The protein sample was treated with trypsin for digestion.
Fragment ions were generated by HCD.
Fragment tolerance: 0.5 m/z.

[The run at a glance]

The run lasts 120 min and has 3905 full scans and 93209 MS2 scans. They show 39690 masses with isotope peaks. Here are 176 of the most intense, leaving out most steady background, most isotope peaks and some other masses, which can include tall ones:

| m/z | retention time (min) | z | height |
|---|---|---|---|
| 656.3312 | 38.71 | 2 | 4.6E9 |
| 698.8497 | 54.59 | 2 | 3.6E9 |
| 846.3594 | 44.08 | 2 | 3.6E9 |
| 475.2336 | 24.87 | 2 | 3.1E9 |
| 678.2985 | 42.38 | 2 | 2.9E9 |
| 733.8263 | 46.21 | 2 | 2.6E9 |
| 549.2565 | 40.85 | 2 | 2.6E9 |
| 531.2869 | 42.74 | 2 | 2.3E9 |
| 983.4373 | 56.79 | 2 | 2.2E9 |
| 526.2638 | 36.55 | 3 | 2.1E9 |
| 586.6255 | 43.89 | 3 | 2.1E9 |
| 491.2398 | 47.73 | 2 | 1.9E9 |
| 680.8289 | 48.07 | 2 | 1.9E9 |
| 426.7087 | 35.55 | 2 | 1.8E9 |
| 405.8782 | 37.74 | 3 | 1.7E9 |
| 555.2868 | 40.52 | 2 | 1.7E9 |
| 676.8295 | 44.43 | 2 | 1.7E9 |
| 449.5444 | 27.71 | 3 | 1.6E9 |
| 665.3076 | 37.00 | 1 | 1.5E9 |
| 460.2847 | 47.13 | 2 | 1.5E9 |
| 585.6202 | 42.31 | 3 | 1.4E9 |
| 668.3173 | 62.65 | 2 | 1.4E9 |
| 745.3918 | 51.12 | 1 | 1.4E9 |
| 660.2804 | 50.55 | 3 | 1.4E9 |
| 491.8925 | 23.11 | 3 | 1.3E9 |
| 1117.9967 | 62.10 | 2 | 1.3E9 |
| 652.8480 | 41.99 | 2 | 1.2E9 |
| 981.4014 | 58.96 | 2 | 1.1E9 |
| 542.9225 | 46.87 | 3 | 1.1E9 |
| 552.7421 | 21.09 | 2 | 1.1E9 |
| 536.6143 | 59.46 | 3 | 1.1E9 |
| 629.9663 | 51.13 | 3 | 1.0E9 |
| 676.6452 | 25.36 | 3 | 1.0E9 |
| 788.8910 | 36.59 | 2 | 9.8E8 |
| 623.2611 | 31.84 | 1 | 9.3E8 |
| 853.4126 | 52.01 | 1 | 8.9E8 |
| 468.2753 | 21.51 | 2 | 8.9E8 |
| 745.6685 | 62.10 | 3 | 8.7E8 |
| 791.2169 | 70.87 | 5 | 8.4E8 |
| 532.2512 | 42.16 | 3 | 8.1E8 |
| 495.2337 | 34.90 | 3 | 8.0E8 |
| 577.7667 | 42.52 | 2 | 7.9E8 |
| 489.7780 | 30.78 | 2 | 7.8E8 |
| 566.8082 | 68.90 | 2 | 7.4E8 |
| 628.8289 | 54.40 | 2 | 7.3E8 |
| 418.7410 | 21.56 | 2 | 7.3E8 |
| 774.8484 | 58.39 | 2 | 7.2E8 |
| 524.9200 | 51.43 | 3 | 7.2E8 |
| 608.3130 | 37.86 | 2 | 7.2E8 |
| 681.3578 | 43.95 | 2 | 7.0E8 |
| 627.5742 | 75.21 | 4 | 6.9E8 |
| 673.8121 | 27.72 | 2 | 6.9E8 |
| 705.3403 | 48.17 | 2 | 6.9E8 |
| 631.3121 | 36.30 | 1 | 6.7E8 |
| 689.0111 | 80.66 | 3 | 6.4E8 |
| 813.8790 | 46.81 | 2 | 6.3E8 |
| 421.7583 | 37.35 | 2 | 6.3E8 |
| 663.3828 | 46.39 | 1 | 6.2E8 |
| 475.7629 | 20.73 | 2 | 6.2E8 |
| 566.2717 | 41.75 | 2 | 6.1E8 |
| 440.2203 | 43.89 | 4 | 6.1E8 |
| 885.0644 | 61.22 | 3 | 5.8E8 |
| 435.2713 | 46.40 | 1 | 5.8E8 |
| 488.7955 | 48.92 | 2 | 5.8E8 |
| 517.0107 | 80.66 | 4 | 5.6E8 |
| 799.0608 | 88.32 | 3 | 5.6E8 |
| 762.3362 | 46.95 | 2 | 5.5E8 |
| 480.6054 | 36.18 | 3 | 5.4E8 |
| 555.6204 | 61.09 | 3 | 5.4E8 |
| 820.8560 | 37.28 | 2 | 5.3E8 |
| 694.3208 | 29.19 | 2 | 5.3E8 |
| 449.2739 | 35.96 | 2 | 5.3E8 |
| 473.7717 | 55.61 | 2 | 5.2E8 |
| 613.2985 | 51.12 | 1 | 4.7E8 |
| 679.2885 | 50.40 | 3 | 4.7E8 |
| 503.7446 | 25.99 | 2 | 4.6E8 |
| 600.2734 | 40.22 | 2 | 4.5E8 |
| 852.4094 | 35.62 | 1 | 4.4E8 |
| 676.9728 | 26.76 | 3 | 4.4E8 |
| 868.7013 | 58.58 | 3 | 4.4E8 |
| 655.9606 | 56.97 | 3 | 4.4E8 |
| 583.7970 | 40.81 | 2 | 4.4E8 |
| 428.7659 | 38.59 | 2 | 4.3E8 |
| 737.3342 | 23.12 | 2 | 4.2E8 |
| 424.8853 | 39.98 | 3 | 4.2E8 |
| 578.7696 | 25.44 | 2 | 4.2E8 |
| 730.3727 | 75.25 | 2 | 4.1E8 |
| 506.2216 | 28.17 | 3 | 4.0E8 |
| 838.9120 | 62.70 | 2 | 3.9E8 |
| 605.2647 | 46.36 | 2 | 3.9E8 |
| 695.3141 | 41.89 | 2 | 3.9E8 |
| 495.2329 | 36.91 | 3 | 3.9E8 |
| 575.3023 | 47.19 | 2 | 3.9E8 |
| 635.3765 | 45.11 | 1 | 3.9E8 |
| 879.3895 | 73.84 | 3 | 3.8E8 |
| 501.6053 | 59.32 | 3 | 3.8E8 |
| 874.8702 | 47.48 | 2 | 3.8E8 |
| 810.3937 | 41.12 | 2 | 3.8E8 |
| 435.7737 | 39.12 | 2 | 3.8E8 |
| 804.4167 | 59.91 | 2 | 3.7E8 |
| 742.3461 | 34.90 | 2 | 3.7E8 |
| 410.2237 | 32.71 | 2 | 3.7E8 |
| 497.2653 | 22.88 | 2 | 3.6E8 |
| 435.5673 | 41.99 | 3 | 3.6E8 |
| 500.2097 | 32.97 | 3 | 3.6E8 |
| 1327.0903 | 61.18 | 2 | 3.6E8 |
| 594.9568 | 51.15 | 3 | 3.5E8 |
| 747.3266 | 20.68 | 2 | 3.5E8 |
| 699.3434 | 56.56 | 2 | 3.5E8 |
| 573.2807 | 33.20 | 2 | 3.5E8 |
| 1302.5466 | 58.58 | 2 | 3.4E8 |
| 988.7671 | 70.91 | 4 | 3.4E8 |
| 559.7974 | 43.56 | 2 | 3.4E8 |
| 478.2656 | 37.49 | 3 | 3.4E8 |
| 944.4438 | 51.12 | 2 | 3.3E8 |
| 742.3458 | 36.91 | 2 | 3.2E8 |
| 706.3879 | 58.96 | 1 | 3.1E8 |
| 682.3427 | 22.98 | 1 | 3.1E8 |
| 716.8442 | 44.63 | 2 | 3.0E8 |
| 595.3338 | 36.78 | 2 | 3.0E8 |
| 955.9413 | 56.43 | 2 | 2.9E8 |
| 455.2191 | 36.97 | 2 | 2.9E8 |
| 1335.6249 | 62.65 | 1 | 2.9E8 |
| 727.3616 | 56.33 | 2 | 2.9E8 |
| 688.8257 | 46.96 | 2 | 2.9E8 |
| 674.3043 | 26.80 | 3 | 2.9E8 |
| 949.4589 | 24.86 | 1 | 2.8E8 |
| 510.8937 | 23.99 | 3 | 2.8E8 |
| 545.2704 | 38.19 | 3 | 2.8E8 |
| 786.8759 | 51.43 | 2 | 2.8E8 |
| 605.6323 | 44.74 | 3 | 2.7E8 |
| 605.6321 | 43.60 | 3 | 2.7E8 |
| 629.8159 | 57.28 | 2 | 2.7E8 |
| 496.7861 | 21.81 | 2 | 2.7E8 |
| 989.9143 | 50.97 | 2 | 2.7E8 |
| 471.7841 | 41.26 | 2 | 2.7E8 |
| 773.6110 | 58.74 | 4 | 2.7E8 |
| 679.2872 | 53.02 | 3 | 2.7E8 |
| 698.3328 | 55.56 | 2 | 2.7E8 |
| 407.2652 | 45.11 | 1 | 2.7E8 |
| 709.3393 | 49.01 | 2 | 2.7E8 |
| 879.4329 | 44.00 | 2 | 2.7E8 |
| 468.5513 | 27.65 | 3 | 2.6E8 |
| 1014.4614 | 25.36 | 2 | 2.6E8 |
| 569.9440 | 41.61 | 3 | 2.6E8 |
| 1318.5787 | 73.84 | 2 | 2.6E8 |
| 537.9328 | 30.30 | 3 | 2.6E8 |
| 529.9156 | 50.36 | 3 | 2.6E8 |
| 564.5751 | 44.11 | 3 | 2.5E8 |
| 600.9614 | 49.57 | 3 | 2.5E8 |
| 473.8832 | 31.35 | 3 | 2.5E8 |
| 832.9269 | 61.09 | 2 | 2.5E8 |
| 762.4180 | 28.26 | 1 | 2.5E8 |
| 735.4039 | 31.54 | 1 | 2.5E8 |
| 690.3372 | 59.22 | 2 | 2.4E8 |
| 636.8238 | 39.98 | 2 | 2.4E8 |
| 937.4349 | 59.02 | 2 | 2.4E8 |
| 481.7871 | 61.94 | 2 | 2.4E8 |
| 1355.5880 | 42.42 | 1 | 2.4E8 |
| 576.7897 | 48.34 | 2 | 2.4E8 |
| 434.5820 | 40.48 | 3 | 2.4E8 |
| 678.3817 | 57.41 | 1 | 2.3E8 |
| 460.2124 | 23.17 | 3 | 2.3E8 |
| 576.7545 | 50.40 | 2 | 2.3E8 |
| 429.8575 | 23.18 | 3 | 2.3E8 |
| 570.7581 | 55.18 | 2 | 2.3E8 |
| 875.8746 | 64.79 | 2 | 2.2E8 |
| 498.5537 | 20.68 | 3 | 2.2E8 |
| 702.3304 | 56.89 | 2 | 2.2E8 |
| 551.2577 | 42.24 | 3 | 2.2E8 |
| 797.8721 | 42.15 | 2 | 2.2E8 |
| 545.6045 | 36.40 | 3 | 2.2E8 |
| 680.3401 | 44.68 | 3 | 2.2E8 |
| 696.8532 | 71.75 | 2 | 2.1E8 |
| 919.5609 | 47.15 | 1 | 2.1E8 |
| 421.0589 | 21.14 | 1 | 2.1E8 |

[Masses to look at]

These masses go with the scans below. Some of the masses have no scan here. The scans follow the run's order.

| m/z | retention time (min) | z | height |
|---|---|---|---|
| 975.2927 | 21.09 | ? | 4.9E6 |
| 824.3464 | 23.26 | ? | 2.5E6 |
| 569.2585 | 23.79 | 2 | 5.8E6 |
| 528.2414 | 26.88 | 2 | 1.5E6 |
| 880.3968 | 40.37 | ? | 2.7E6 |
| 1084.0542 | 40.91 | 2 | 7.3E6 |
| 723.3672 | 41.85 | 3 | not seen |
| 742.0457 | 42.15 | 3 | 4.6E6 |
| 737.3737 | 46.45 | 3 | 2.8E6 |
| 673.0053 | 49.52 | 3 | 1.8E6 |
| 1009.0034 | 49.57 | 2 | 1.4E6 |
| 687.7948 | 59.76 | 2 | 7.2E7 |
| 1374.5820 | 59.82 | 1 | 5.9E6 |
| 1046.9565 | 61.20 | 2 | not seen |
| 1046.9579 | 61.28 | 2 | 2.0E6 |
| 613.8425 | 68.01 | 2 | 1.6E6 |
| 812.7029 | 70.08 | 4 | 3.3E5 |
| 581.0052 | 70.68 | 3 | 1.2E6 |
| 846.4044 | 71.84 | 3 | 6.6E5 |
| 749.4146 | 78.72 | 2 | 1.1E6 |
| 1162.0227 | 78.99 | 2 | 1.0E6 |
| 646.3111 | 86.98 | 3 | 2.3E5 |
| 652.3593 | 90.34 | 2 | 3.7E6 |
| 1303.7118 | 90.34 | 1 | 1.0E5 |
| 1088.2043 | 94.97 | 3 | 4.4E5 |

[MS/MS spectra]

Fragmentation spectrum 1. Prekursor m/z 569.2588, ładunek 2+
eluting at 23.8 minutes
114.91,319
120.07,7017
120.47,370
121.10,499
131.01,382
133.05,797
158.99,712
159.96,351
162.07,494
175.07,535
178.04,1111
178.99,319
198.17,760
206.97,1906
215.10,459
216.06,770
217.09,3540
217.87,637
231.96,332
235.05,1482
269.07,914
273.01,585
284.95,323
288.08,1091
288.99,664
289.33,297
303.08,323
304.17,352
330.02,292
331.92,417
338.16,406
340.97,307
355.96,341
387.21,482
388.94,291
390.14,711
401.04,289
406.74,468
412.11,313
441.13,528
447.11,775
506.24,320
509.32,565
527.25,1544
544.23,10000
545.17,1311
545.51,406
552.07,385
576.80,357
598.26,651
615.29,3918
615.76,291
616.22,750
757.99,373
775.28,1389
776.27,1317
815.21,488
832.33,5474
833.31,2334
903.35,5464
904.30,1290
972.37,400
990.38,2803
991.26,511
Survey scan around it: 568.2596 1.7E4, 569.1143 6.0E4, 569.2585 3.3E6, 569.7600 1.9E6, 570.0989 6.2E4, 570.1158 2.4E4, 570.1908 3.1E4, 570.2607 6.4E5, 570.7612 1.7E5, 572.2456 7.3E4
Possible peptides: {"FSAGC(cam)APGSQR": 0.99}
Peak assignments: y5 544.23, y8 832.33, y9 903.35, y6 615.29, b2-H2O 217.09, y10 990.38, y8 iso1 833.31, a2 206.97, y5-NH3 527.25, b2 235.05, y7 775.28, y5 iso1 545.17, y9 iso1 904.30, b3-H2O 288.08, y4 447.11, y3 390.14, y6-NH3 598.26, y1 175.07, y10 iso1 991.26, y8-NH3 815.21, y10-H2O 972.37, y2 303.08

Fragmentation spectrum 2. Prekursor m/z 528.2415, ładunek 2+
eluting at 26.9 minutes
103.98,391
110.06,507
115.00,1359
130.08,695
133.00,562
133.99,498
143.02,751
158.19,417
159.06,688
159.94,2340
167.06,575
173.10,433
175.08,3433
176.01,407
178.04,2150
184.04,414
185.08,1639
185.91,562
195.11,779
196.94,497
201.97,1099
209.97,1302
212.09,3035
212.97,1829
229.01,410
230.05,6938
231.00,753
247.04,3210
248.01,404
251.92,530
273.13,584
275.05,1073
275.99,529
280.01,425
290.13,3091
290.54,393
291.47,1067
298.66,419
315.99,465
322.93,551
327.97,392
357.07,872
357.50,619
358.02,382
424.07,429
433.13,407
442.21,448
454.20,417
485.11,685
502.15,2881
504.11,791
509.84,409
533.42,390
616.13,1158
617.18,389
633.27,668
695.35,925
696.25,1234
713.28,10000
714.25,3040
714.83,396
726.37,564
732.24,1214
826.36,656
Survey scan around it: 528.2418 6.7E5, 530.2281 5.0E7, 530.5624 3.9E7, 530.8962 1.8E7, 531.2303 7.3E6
Possible peptides: {"DNLPNPDDR": 0.99}
Peak assignments: y6 713.28, b2 230.05, y1 175.08, y2 290.13, y6 iso1 714.25, b2-H2O 212.09, y4 502.15, y6-NH3 696.25, y5 616.13, a2 201.97, y6-H2O 695.35, y6(2+) 357.07, b6-H2O 633.27, y7 826.36, y2-NH3 273.13, y5 iso1 617.18

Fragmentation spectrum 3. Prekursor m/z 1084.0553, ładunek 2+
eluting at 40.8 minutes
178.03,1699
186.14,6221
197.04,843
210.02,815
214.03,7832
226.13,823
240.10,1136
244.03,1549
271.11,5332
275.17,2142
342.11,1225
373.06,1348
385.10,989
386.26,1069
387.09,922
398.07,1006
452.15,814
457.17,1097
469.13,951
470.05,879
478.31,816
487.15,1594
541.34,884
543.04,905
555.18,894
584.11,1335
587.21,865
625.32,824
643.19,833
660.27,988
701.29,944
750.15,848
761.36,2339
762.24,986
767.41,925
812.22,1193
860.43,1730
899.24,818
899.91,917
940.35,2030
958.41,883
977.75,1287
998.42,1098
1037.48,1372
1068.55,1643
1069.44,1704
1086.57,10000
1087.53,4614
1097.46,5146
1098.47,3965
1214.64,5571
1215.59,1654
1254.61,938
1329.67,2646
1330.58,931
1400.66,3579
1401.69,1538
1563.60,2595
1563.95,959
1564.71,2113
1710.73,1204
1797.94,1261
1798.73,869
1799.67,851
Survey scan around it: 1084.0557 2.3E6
Possible peptides: {"NVGVSFYADKPEVTQEQKK": 0.99}
Peak assignments: y9 1086.57, b2 214.03, a2 186.14, y10 1214.64, b3 271.11, y9 iso1 1087.53, y12 1400.66, y11 1329.67, y6 761.36, y2 275.17, y7 860.43, y10 iso1 1215.59, y9-H2O 1068.55, y12 iso1 1401.69, y17(2+) 977.75, y15 1797.94, a4 342.11, y14 1710.73, b5 457.17, y3-NH3 386.26, y5 660.27, y6 iso1 762.24, y12(2+) 701.29, y11 iso1 1330.58, b7 767.41, y15(2+) 899.91, b10(2+) 541.34, b6-NH3 587.21, b2-NH3 197.04

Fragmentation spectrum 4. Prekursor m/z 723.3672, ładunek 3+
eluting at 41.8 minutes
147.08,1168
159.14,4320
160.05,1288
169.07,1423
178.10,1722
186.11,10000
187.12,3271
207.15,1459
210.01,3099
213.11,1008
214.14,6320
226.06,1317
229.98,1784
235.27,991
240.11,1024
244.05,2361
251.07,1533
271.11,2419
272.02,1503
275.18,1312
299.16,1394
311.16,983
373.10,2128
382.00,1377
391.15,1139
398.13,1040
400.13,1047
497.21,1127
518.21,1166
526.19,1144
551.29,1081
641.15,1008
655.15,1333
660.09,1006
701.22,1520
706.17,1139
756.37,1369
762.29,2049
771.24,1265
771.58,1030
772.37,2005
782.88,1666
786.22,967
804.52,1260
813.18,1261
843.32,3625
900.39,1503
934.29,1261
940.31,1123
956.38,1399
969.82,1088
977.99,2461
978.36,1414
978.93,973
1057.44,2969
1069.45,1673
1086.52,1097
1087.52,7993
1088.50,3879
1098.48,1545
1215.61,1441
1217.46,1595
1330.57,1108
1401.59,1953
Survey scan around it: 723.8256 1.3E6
Against scan 3, the neutral mass is about 0.98 Da heavier. The peaks in common include that scan's b2, b3, y2, y12(2+), y15(2+) and y17(2+).
Possible peptides: {"NVGVSFYADKPEVTQEQ(deam)KK": 0.55, "NVGVSFYADKPEVTQ(deam)EQKK": 0.40}
The fragments leave the site open.
Peak assignments (first sequence): a2 186.11, y9 1087.52, b2 214.14, y9 iso1 1088.50, y17(2+) 977.99, b3 271.11, y6 762.29, y12 1401.59, y13(2+) 782.88, y12(2+) 701.22, y15(2+) 900.39, y10 1215.61, y2 275.18, y1 147.08, y11 1330.57

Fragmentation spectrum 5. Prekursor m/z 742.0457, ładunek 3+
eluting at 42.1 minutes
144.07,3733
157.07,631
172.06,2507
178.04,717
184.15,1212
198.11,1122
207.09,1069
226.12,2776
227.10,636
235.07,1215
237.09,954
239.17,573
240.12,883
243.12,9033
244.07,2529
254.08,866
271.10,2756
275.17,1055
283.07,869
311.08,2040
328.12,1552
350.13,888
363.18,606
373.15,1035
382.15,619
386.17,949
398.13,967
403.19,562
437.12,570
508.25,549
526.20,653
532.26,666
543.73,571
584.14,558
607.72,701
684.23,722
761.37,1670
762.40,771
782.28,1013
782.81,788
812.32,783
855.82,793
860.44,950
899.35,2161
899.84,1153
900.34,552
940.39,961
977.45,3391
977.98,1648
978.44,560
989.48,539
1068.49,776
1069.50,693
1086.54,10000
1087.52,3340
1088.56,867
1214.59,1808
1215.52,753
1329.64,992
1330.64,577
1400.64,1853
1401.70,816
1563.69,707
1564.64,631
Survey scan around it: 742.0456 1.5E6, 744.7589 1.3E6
Against scan 3, this peptide measures about 57.02 Da heavier. The peaks in common include that scan's y2, y6, y7, y9, y10, y11, y12 and y17(2+). Shifted by that mass: that scan's b2 to 271.10, b3 to 328.12.
Possible peptides: {"(cam)-NVGVSFYADKPEVTQEQKK": 0.85}
Peak assignments: y9 1086.54, a2 243.12, a1 144.07, y17(2+) 977.45, y9 iso1 1087.52, b2 271.10, b1 172.06, y15(2+) 899.35, b3-NH3 311.08, y12 1400.64, y10 1214.59, y6 761.37, b3 328.12, y2 275.17, y13(2+) 782.28, y11 1329.64, y7 860.44, y3-NH3 386.17, b2-NH3 254.08, y12 iso1 1401.70, y14(2+) 855.82, y9-H2O 1068.49, y6 iso1 762.40, y10 iso1 1215.52, y13 1563.69, y10(2+) 607.72, y4 532.26, y11 iso1 1330.64, y9(2+) 543.73, y3 403.19, y8 989.48

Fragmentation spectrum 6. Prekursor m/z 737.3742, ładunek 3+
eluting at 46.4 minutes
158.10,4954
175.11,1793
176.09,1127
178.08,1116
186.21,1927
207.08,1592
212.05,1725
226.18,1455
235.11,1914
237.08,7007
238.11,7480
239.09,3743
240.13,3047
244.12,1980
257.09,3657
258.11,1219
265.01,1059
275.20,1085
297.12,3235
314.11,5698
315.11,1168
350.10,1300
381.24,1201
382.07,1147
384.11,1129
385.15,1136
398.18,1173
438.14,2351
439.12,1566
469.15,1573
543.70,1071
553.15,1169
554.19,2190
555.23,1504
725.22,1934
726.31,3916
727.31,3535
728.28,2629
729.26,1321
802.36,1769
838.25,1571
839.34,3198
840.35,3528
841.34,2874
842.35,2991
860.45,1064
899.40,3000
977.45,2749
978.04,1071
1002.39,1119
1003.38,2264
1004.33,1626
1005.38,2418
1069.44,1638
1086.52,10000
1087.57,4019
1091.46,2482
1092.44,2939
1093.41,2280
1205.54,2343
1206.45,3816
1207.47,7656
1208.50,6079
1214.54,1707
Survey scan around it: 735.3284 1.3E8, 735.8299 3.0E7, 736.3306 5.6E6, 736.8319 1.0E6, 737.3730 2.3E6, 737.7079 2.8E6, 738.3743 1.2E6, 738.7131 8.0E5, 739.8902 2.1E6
Relative to scan 5, this peptide measures about 14.01 Da lighter. Shared peaks include scan 5's y2, y7, y9, y9(2+), y10, y15(2+) and y17(2+). Moved by the same mass: that scan's b1 to 158.10, b2 to 257.09, b3 to 314.11.
Possible peptides: {"(carb)-NVGVSFYADKPEVTQEQKK": 0.85}
Peak assignments: y9 1086.52, b3 314.11, b1 158.10, y9 iso1 1087.57, b2 257.09, b15(2+) 840.35, b3-NH3 297.12, y15(2+) 899.40, y7-H2O 842.35, y17(2+) 977.45, b13(2+) 725.22, y10 1214.54, y6(2+) 381.24, y3-H2O or a4 385.15, y2 275.20, y9(2+) 543.70, y7 860.45

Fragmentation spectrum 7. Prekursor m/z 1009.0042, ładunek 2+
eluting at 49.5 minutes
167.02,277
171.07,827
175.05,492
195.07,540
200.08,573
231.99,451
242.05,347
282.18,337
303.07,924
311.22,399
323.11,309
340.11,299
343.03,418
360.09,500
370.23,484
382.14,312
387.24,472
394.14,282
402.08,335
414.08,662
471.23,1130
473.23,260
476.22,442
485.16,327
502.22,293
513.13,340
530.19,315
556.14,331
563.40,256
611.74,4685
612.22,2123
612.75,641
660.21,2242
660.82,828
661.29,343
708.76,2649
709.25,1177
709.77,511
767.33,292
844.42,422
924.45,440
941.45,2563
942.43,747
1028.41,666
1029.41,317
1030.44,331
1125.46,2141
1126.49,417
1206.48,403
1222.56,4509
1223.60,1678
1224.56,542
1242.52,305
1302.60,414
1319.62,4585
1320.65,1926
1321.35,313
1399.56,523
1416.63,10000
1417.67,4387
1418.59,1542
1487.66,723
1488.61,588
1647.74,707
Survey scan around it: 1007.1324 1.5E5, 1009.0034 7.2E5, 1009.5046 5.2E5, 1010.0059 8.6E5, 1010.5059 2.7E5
Possible peptides: {"AVAQC(cam)APPPPSPPC(cam)AELVR": 0.99}
Peak assignments: y13 1416.63, y11(2+) 611.74, y12 1319.62, y11 1222.56, y13 iso1 1417.67, y13(2+) 708.76, y8 941.45, y12(2+) 660.21, y10 1125.46, y12 iso1 1320.65, y11 iso1 1223.60, b2 171.07, y8 iso1 942.43, y14 1487.66, y15 1647.74, y9 1028.41, y14 iso1 1488.61, y13-NH3 1399.56, y1 175.05, y3 387.24, y8-NH3 924.45, y7 844.42, y10 iso1 1126.49, y12-NH3 1302.60, b3 242.05, b5-NH3 513.13, y9 iso1 1029.41, b5 530.19, a13 1242.52, a5 502.22, a8 767.33, y10(2+) 563.40

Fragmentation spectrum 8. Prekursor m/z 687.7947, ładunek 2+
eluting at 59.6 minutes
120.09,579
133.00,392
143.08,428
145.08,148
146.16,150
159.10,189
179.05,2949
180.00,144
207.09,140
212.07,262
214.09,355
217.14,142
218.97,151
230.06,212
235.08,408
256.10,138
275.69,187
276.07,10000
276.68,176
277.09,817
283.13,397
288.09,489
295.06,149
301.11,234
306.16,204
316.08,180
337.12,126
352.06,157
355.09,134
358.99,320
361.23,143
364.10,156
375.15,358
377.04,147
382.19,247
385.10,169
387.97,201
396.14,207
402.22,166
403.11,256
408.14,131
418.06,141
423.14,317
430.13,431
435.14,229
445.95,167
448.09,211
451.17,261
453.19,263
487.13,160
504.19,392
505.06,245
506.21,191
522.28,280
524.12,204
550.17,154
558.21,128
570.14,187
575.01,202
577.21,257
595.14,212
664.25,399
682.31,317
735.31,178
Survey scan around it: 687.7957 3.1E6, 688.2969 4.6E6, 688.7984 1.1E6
Possible peptides: {"AAASFFSASC(cam)VPC(cam)": 0.99}
Peak assignments: y2 276.07, y1 179.05, immonium F 120.09, b5-H2O 430.13, b2 143.08, b7-H2O 664.25, b4-H2O 283.13, y3 375.15, b3 214.09, b7 682.31, b6-H2O 577.21, b4 301.11

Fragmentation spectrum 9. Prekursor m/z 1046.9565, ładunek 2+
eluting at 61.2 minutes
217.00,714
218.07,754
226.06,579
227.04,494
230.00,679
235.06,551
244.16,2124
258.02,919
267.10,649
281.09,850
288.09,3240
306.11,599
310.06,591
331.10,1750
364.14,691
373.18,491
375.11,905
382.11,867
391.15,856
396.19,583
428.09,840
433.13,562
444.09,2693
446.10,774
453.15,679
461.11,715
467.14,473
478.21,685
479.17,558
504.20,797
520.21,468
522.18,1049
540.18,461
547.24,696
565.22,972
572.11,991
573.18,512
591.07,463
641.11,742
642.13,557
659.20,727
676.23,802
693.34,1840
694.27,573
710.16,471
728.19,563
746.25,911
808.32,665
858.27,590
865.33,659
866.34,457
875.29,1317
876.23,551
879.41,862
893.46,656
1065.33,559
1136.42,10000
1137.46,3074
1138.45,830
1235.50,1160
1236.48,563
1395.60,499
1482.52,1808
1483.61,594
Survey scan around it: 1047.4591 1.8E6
Possible peptides: {"ASFFSASC(cam)VPC(cam)ADQSSFPK": 0.99}
Peak assignments: y10 1136.42, b3-H2O 288.09, y10 iso1 1137.46, y2 244.16, y6 693.34, y13 1482.52, y11 1235.50, b5-H2O 522.18, y5 565.22, y8 879.41, y3 391.15, y6-NH3 676.23, y4-NH3 461.11, y5-H2O 547.24, y4 478.21, b4 453.15, y7 808.32, b3 306.11, y13 iso1 1483.61, b8 858.27, y2-H2O 226.06, y6 iso1 694.27, y11 iso1 1236.48, y12 1395.60, y3-H2O 373.18, y9(2+) 520.21, b5 540.18

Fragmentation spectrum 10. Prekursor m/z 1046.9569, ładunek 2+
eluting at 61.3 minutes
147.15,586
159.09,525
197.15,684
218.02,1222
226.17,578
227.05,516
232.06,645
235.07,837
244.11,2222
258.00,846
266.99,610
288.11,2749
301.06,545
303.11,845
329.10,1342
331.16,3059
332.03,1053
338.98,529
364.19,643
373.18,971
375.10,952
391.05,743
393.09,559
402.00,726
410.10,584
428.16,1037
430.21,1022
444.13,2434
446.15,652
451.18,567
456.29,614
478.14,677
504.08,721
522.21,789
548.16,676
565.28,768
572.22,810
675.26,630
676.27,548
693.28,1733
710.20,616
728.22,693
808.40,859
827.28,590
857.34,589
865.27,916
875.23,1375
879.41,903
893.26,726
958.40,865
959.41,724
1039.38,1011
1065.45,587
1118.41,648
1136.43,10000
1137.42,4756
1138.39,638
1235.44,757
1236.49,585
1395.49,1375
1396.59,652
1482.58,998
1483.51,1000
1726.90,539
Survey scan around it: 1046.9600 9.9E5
Same precursor as scan 9 and at about the same time. The peaks in common include scan 9's y5, y6, y7, y8, y10, y11, y12 and y13.
Possible peptides: {"ASFFSASC(cam)VPC(cam)ADQSSFPK": 0.95}
Peak assignments: y10 1136.43, y10 iso1 1137.42, b3-H2O 288.11, y2 244.11, y6 693.28, y12 1395.49, y9 1039.38, y13 iso1 1483.51, y13 1482.58, y3-H2O 373.18, y8 879.41, y7 808.40, b5-H2O 522.21, y5 565.28, y11 1235.44, y3 391.05, y4 478.14, y5-NH3 548.16, y12 iso1 1396.59, y10-H2O 1118.41, y6-H2O 675.26, y1 147.15, y11 iso1 1236.49, y2-H2O 226.17, b2 159.09

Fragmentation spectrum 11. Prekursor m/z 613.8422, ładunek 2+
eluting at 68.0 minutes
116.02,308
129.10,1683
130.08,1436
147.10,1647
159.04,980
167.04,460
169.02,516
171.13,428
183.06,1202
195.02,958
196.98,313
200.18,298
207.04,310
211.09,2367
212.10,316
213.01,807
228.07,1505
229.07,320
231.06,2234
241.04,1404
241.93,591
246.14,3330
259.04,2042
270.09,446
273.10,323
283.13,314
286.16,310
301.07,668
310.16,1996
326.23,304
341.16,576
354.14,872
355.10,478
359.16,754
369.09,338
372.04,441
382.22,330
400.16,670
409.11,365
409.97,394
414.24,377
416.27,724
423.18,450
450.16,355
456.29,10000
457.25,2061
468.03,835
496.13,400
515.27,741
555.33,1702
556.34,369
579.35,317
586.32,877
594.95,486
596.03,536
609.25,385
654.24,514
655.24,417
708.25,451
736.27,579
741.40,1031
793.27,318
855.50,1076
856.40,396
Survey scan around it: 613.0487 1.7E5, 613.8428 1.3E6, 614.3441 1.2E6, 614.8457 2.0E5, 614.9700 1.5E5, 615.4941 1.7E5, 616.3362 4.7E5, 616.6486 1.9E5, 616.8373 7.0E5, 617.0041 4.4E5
Possible peptides: {"EELNWVPLVK": 0.99}
Peak assignments: y4 456.29, y2 246.14, a2 231.06, y4 iso1 457.25, b2 259.04, y5 555.33, y1-H2O 129.10, y1 147.10, y2-H2O 228.07, b2-H2O 241.04, y7 855.50, y6 741.40, immonium W 159.04, b3-H2O 354.14, b4-H2O 468.03, y3 359.16, b5-H2O 654.24, b3 372.04, y7 iso1 856.40, y5 iso1 556.34

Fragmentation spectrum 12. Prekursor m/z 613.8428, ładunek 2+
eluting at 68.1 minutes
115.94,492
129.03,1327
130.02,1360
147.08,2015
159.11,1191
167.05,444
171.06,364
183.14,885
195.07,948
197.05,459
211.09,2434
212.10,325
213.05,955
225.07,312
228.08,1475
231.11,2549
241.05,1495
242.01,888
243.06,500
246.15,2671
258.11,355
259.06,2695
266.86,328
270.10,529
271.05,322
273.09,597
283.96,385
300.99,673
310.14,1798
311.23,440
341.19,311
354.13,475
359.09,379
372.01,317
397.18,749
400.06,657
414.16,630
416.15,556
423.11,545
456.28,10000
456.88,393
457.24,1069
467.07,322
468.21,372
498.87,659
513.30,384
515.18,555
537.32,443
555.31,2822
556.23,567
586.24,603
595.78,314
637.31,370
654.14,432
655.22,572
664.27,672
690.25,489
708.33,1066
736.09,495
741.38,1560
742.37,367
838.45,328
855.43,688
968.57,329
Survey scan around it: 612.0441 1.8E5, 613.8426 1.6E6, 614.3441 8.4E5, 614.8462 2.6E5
The same precursor as scan 11 and at about the same time. Recurring here: that scan's b2, y1, y2, y3, y4, y5, y6 and y7.
Possible peptides: {"EELNWVPLVK": 0.99}
Peak assignments: y4 456.28, y5 555.31, b2 259.06, y2 246.15, a2 231.11, y1 147.08, y6 741.38, b2-H2O 241.05, y2-H2O 228.08, y1-NH3 130.02, y1-H2O 129.03, immonium W 159.11, y7 855.43, b5-NH3 655.22, y5 iso1 556.23, b3-H2O 354.13, y5-H2O 537.32, y3 359.09, b4-H2O 468.21, y6 iso1 742.37, y8 968.57, y7-NH3 838.45, y3-H2O 341.19

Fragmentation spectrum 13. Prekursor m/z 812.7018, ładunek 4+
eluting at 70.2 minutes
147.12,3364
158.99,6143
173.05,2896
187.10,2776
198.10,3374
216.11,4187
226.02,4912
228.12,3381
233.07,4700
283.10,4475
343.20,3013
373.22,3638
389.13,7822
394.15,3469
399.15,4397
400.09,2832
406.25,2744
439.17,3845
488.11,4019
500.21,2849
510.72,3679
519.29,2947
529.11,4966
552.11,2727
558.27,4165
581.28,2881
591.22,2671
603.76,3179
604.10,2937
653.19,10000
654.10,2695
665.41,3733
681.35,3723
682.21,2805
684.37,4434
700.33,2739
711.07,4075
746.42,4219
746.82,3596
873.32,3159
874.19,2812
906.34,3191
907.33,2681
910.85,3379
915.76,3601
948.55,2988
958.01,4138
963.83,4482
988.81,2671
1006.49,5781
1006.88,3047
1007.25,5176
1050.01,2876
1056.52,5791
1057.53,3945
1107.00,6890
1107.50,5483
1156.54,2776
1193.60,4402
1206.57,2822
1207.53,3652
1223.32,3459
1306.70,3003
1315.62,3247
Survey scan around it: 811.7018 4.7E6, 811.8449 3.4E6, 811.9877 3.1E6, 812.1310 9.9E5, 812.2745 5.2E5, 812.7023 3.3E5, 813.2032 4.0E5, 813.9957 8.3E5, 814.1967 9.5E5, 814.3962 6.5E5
Possible peptides: {"(cam)-TKLEPGQPQLSPGISTIHLHPQFPVVIEK": 0.65}
Peak assignments: y3 389.13, y20(2+) 1107.00, b1 158.99, y9 1056.52, y18(2+) 1006.49, y6 684.37, y10 1193.60, y17(2+) 958.01, y4 488.11, y9 iso1 1057.53, y1 147.12, b12-H2O 1315.62, y15(2+) 873.32, y11 1306.70, y19(2+) 1050.01, b7(2+) 406.25, y19(3+) 700.33

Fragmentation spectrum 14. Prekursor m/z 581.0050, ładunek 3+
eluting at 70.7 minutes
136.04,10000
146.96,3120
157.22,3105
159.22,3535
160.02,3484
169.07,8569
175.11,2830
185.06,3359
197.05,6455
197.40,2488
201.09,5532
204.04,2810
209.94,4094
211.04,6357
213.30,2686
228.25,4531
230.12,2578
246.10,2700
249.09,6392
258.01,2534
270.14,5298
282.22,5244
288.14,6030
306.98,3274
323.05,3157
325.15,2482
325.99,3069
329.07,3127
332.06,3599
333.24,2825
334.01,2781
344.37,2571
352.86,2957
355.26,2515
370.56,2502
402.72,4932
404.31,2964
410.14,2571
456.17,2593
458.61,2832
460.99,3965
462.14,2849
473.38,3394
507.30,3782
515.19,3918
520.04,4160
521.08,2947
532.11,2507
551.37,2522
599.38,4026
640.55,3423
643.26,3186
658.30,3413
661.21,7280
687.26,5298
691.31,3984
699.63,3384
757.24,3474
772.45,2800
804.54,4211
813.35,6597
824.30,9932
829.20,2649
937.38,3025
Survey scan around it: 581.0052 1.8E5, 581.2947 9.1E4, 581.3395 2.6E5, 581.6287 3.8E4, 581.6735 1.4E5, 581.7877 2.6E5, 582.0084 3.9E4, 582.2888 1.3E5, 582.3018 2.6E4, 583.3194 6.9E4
Possible peptides: {"PALKPLALLYEQAASR": 0.99}
Peak assignments: immonium Y 136.04, y7 824.30, b2 169.07, y6 661.21, b3 282.22, b8(2+) 402.72, b8 804.54, b7 691.31, b5 507.30, y8 937.38, y4 404.31, y1 175.11, b4 410.14, y5 532.11

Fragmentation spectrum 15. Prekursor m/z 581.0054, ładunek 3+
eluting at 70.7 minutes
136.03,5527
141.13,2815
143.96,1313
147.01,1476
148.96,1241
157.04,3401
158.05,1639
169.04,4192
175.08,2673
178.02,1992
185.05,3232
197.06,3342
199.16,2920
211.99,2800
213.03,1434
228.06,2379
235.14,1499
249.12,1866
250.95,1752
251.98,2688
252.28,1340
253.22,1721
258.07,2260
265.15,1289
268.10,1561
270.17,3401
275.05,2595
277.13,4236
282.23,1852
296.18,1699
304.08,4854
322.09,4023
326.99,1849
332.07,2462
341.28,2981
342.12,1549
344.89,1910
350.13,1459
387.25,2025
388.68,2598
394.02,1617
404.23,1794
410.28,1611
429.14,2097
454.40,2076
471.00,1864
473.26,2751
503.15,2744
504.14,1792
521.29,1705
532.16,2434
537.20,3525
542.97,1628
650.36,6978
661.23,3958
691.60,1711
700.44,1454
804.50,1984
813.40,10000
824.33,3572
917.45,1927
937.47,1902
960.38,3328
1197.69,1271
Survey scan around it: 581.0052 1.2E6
The same precursor as scan 14 and at about the same time. Recurring here: scan 14's b4, b8, y1, y4, y5, y6, y7 and y8.
Possible peptides: {"PALKPLALLYEQAASR": 0.99}
Peak assignments: immonium Y 136.03, b2 169.04, y6 661.23, y7 824.33, y1-H2O 157.04, a2 141.13, y1 175.08, y5 532.16, b8 804.50, b9 917.45, y8 937.47, b3 282.23, y4 404.23, b4 410.28

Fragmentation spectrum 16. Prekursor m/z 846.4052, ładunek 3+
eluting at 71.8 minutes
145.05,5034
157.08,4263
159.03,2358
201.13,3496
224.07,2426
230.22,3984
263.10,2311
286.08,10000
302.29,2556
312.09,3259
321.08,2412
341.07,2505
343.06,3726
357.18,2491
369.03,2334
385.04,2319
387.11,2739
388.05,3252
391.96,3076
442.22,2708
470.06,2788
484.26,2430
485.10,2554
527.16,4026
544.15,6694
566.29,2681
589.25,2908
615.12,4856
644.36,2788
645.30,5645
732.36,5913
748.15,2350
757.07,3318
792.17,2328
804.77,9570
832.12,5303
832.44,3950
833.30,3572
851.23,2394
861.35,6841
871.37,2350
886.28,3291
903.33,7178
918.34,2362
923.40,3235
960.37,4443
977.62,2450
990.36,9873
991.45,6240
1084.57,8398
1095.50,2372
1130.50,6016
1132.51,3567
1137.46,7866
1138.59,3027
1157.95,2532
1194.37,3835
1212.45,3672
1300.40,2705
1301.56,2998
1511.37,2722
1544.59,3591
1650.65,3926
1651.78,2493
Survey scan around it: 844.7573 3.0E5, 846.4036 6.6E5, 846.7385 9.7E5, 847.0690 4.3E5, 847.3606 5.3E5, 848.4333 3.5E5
Possible peptides: {"IGDLVSTDQPFGLSM(ox)VESGFEHR": 0.90}
Peak assignments: b3 286.08, y14(2+) 804.77, b17(2+) 903.33, y7 861.35, y6 732.36, y5 645.30, y8 960.37, y1-H2O 157.08, y10 1194.37, y22(2+) 1212.45, y2 312.09

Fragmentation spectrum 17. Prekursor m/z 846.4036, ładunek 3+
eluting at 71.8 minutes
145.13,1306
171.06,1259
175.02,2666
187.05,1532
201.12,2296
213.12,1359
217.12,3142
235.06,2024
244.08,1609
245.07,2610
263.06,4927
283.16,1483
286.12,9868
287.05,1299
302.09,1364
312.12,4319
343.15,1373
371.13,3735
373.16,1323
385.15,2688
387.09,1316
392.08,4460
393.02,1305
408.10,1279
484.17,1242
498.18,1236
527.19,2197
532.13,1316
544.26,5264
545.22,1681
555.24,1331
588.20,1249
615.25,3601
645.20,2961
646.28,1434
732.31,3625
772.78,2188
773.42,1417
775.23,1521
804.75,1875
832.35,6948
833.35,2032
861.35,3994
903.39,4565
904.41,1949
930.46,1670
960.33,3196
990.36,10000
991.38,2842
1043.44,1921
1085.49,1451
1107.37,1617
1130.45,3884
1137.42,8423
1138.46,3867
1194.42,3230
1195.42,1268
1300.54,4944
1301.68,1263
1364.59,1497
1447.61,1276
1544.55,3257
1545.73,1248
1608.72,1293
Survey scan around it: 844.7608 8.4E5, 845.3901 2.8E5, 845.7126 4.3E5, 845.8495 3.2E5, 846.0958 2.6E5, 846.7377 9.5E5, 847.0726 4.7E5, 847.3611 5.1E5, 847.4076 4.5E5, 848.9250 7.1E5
The same precursor as scan 16 and at about the same time. Recurring here: scan 16's b17(2+), y2, y5, y6, y7, y8, y10 and y14(2+).
Possible peptides: {"IGDLVSTDQPFGLSM(ox)VESGFEHR": 0.99}
Peak assignments: b3 286.12, b17(2+) 903.39, y2 312.12, y7 861.35, a4 371.13, y6 732.31, y10 1194.42, y8 960.33, y5 645.20, y1 175.02, y14(2+) 804.75, y9 1107.37, y12 1364.59, y5 iso1 646.28, y14 1608.72, y10 iso1 1195.42, b2 171.06, y4 588.20, b5 498.18

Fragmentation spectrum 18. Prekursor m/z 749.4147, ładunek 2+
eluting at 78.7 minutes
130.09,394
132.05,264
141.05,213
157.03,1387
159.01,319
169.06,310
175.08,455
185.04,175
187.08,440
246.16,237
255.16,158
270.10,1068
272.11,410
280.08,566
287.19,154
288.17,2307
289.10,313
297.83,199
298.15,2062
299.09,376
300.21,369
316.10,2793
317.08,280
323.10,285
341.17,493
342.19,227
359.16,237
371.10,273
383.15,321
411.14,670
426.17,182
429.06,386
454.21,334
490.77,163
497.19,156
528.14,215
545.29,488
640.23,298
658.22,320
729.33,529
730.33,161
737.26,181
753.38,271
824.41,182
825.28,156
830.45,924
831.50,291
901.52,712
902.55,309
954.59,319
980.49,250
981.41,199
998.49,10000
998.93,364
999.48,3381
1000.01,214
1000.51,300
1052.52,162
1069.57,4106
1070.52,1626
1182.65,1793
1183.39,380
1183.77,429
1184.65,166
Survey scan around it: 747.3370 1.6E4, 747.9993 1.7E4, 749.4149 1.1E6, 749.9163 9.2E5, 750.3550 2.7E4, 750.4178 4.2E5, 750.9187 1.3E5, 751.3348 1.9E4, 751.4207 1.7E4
Possible peptides: {"EWIAPATAIWIAR": 0.99}
Peak assignments: y9 998.49, y10 1069.57, b2 316.10, a2 288.17, b2-H2O 298.15, y11 1182.65, y10 iso1 1070.52, y1-H2O 157.03, y7 830.45, y8 901.52, b3-H2O 411.14, y6 729.33, y3-H2O 341.17, y4 545.29, y1 175.08, b3 429.06, y5 658.22, immonium W 159.01, y8 iso1 902.55, y7 iso1 831.50, y9-H2O 980.49, y2 246.16, y3 359.16, y9-H2O iso1 981.41, y6 iso1 730.33

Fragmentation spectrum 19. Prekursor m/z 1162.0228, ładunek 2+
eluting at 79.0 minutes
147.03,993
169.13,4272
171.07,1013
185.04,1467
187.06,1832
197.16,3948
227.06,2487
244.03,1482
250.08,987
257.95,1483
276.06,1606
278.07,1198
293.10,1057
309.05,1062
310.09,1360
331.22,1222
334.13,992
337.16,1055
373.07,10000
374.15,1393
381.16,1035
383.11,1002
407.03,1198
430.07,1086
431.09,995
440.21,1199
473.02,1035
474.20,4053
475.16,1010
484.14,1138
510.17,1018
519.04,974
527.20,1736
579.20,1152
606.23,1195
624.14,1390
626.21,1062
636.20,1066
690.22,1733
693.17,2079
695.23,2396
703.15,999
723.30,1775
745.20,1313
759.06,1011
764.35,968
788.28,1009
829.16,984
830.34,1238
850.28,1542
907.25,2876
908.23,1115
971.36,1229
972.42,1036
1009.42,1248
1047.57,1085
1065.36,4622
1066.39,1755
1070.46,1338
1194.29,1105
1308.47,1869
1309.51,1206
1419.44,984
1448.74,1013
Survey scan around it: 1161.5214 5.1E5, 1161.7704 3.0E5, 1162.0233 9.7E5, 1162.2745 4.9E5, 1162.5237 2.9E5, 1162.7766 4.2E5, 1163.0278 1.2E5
Possible peptides: {"VPVLAENYENEGTGC(cam)TDTPEK": 0.99}
Peak assignments: y3 373.07, y10 1065.36, a2 169.13, y4 474.20, b2 197.16, y8 907.25, a7 695.23, y12 1308.47, b7 723.30, y10 iso1 1066.39, y6 690.22, y2 276.06, y7 850.28, y3 iso1 374.15, y12 iso1 1309.51, b3-H2O 278.07, y8 iso1 908.23, y11 1194.29, a4 381.16, y4 iso1 475.16, y1 147.03, y13-H2O 1419.44

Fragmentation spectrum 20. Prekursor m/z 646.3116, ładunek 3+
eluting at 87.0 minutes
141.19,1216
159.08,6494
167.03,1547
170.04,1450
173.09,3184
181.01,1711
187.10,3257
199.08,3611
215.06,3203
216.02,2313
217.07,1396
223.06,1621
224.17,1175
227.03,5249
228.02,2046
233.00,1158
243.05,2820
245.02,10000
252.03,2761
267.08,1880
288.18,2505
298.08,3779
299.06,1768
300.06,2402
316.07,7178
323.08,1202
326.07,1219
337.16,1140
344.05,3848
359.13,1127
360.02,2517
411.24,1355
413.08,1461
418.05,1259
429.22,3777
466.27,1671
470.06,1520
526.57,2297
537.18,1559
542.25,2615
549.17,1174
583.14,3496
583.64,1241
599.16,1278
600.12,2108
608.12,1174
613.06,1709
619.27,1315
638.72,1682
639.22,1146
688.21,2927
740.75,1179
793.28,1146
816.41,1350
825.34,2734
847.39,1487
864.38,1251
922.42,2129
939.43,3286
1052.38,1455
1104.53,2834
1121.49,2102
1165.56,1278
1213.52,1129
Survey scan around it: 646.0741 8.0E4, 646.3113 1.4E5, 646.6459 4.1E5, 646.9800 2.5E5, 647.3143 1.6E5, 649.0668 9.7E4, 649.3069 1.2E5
Possible peptides: {"EDVIWELLNHAQEHFG": 0.99}
Peak assignments: b2 245.02, a3 316.07, immonium W 159.08, b2-H2O 227.03, b3 344.05, a4 429.22, y10(2+) 583.14, y8 939.43, y6 688.21, y7 825.34, y3 360.02, y2 223.06, y8(2+) 470.06, y14(2+) 847.39, y7(2+) 413.08, y9 1052.38, y5-H2O 599.16, y10 1165.56, b3-H2O 326.07, y12(2+) 740.75

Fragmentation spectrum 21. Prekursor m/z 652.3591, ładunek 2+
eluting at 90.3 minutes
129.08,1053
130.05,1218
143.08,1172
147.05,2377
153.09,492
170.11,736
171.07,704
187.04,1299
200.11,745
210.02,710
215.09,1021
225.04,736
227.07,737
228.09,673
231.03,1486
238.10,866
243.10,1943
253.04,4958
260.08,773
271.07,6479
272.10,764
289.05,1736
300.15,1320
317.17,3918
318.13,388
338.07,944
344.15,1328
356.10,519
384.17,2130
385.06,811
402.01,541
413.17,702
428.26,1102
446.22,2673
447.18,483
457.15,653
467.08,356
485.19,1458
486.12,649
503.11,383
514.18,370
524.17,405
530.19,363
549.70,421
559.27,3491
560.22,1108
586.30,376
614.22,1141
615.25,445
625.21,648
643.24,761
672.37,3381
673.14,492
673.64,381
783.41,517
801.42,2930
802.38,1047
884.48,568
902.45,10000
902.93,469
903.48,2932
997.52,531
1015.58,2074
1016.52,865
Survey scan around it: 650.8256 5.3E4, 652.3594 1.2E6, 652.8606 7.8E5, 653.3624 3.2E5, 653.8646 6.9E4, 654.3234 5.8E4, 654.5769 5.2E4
Possible peptides: {"(carb)-GSTLTEILEGLK": 0.85}
Peak assignments: y8 902.45, b3-H2O 271.07, y3 317.17, y5 559.27, y6 672.37, y7 801.42, y4 446.22, y1 147.05, b4-H2O 384.17, y9 1015.58, y2-NH3 243.10, b3 289.05, b5-H2O 485.19, y3-NH3 300.15, y1-NH3 130.05, b6-H2O 614.22, y5 iso1 560.22, y4-H2O 428.26, y1-H2O 129.08, y7 iso1 802.38, y9 iso1 1016.52, y2 260.08, b2-H2O 170.11, b5-H2O iso1 486.12, y8-H2O 884.48, b4 402.01, y9-H2O 997.52, y7-H2O 783.41, y4 iso1 447.18, b6-H2O iso1 615.25, b5 503.11

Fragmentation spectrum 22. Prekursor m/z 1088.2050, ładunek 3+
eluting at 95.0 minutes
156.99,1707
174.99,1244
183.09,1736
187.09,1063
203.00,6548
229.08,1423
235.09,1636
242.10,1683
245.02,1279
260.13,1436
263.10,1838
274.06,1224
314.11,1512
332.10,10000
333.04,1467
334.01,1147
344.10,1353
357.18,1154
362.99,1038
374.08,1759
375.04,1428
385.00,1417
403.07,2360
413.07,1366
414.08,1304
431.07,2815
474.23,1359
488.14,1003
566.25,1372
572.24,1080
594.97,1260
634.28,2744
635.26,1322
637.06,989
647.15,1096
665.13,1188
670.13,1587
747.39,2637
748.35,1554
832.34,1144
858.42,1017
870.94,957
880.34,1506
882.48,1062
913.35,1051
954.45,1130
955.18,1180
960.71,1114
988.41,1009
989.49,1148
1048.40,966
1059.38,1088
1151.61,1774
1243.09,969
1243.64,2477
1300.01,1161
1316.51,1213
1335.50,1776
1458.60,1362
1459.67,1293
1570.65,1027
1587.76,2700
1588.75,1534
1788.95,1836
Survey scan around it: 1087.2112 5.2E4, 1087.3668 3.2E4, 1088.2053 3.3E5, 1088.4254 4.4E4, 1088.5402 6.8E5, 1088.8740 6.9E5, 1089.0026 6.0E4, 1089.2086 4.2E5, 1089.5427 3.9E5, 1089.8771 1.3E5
Possible peptides: {"SDEVYALGAFDGLHTVEGSYYLQIC(cam)TLLK": 0.99}
Peak assignments: b3 332.10, b2 203.00, b4 431.07, y5 634.28, y13 1587.76, y6 747.39, y24(2+) 1335.50, y9 1151.61, y2-H2O 242.10, y6 iso1 748.35, y13 iso1 1588.75, b3-H2O 314.11, y2 260.13, b4-H2O 413.07, y12 1458.60, y4 474.23, y5 iso1 635.26, y12 iso1 1459.67, a2 174.99, b6 665.13, y23(2+) 1300.01, b6-H2O 647.15, y28(3+) 1059.38, y3(2+) 187.09, y7-NH3 858.42, y8 988.41, y22(2+) 1243.09

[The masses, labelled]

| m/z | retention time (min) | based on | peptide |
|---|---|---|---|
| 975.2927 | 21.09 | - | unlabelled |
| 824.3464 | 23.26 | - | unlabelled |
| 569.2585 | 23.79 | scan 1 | FSAGC(cam)APGSQR |
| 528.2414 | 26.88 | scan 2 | DNLPNPDDR |
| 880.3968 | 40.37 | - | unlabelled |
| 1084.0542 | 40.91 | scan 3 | NVGVSFYADKPEVTQEQKK |
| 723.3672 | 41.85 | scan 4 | NVGVSFYADKPEVTQEQ(deam)KK (site uncertain) |
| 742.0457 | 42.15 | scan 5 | (cam)-NVGVSFYADKPEVTQEQKK |
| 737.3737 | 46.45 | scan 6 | (carb)-NVGVSFYADKPEVTQEQKK |
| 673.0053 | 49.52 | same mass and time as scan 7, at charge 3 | AVAQC(cam)APPPPSPPC(cam)AELVR |
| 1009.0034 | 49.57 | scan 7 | AVAQC(cam)APPPPSPPC(cam)AELVR |
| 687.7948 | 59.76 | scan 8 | AAASFFSASC(cam)VPC(cam) |
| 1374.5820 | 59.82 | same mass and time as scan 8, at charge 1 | AAASFFSASC(cam)VPC(cam) |
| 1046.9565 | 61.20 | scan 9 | ASFFSASC(cam)VPC(cam)ADQSSFPK |
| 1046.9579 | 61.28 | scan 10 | ASFFSASC(cam)VPC(cam)ADQSSFPK |
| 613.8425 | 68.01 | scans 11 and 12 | EELNWVPLVK |
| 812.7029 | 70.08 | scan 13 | (cam)-TKLEPGQPQLSPGISTIHLHPQFPVVIEK (uncertain) |
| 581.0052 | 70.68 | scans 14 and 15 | PALKPLALLYEQAASR |
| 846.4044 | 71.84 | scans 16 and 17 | IGDLVSTDQPFGLSM(ox)VESGFEHR |
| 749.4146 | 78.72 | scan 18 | EWIAPATAIWIAR |
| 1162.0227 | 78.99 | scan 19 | VPVLAENYENEGTGC(cam)TDTPEK |
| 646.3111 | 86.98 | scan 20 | EDVIWELLNHAQEHFG |
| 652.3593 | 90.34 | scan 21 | (carb)-GSTLTEILEGLK |
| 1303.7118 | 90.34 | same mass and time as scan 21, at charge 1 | (carb)-GSTLTEILEGLK |
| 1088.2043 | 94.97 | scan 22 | SDEVYALGAFDGLHTVEGSYYLQIC(cam)TLLK |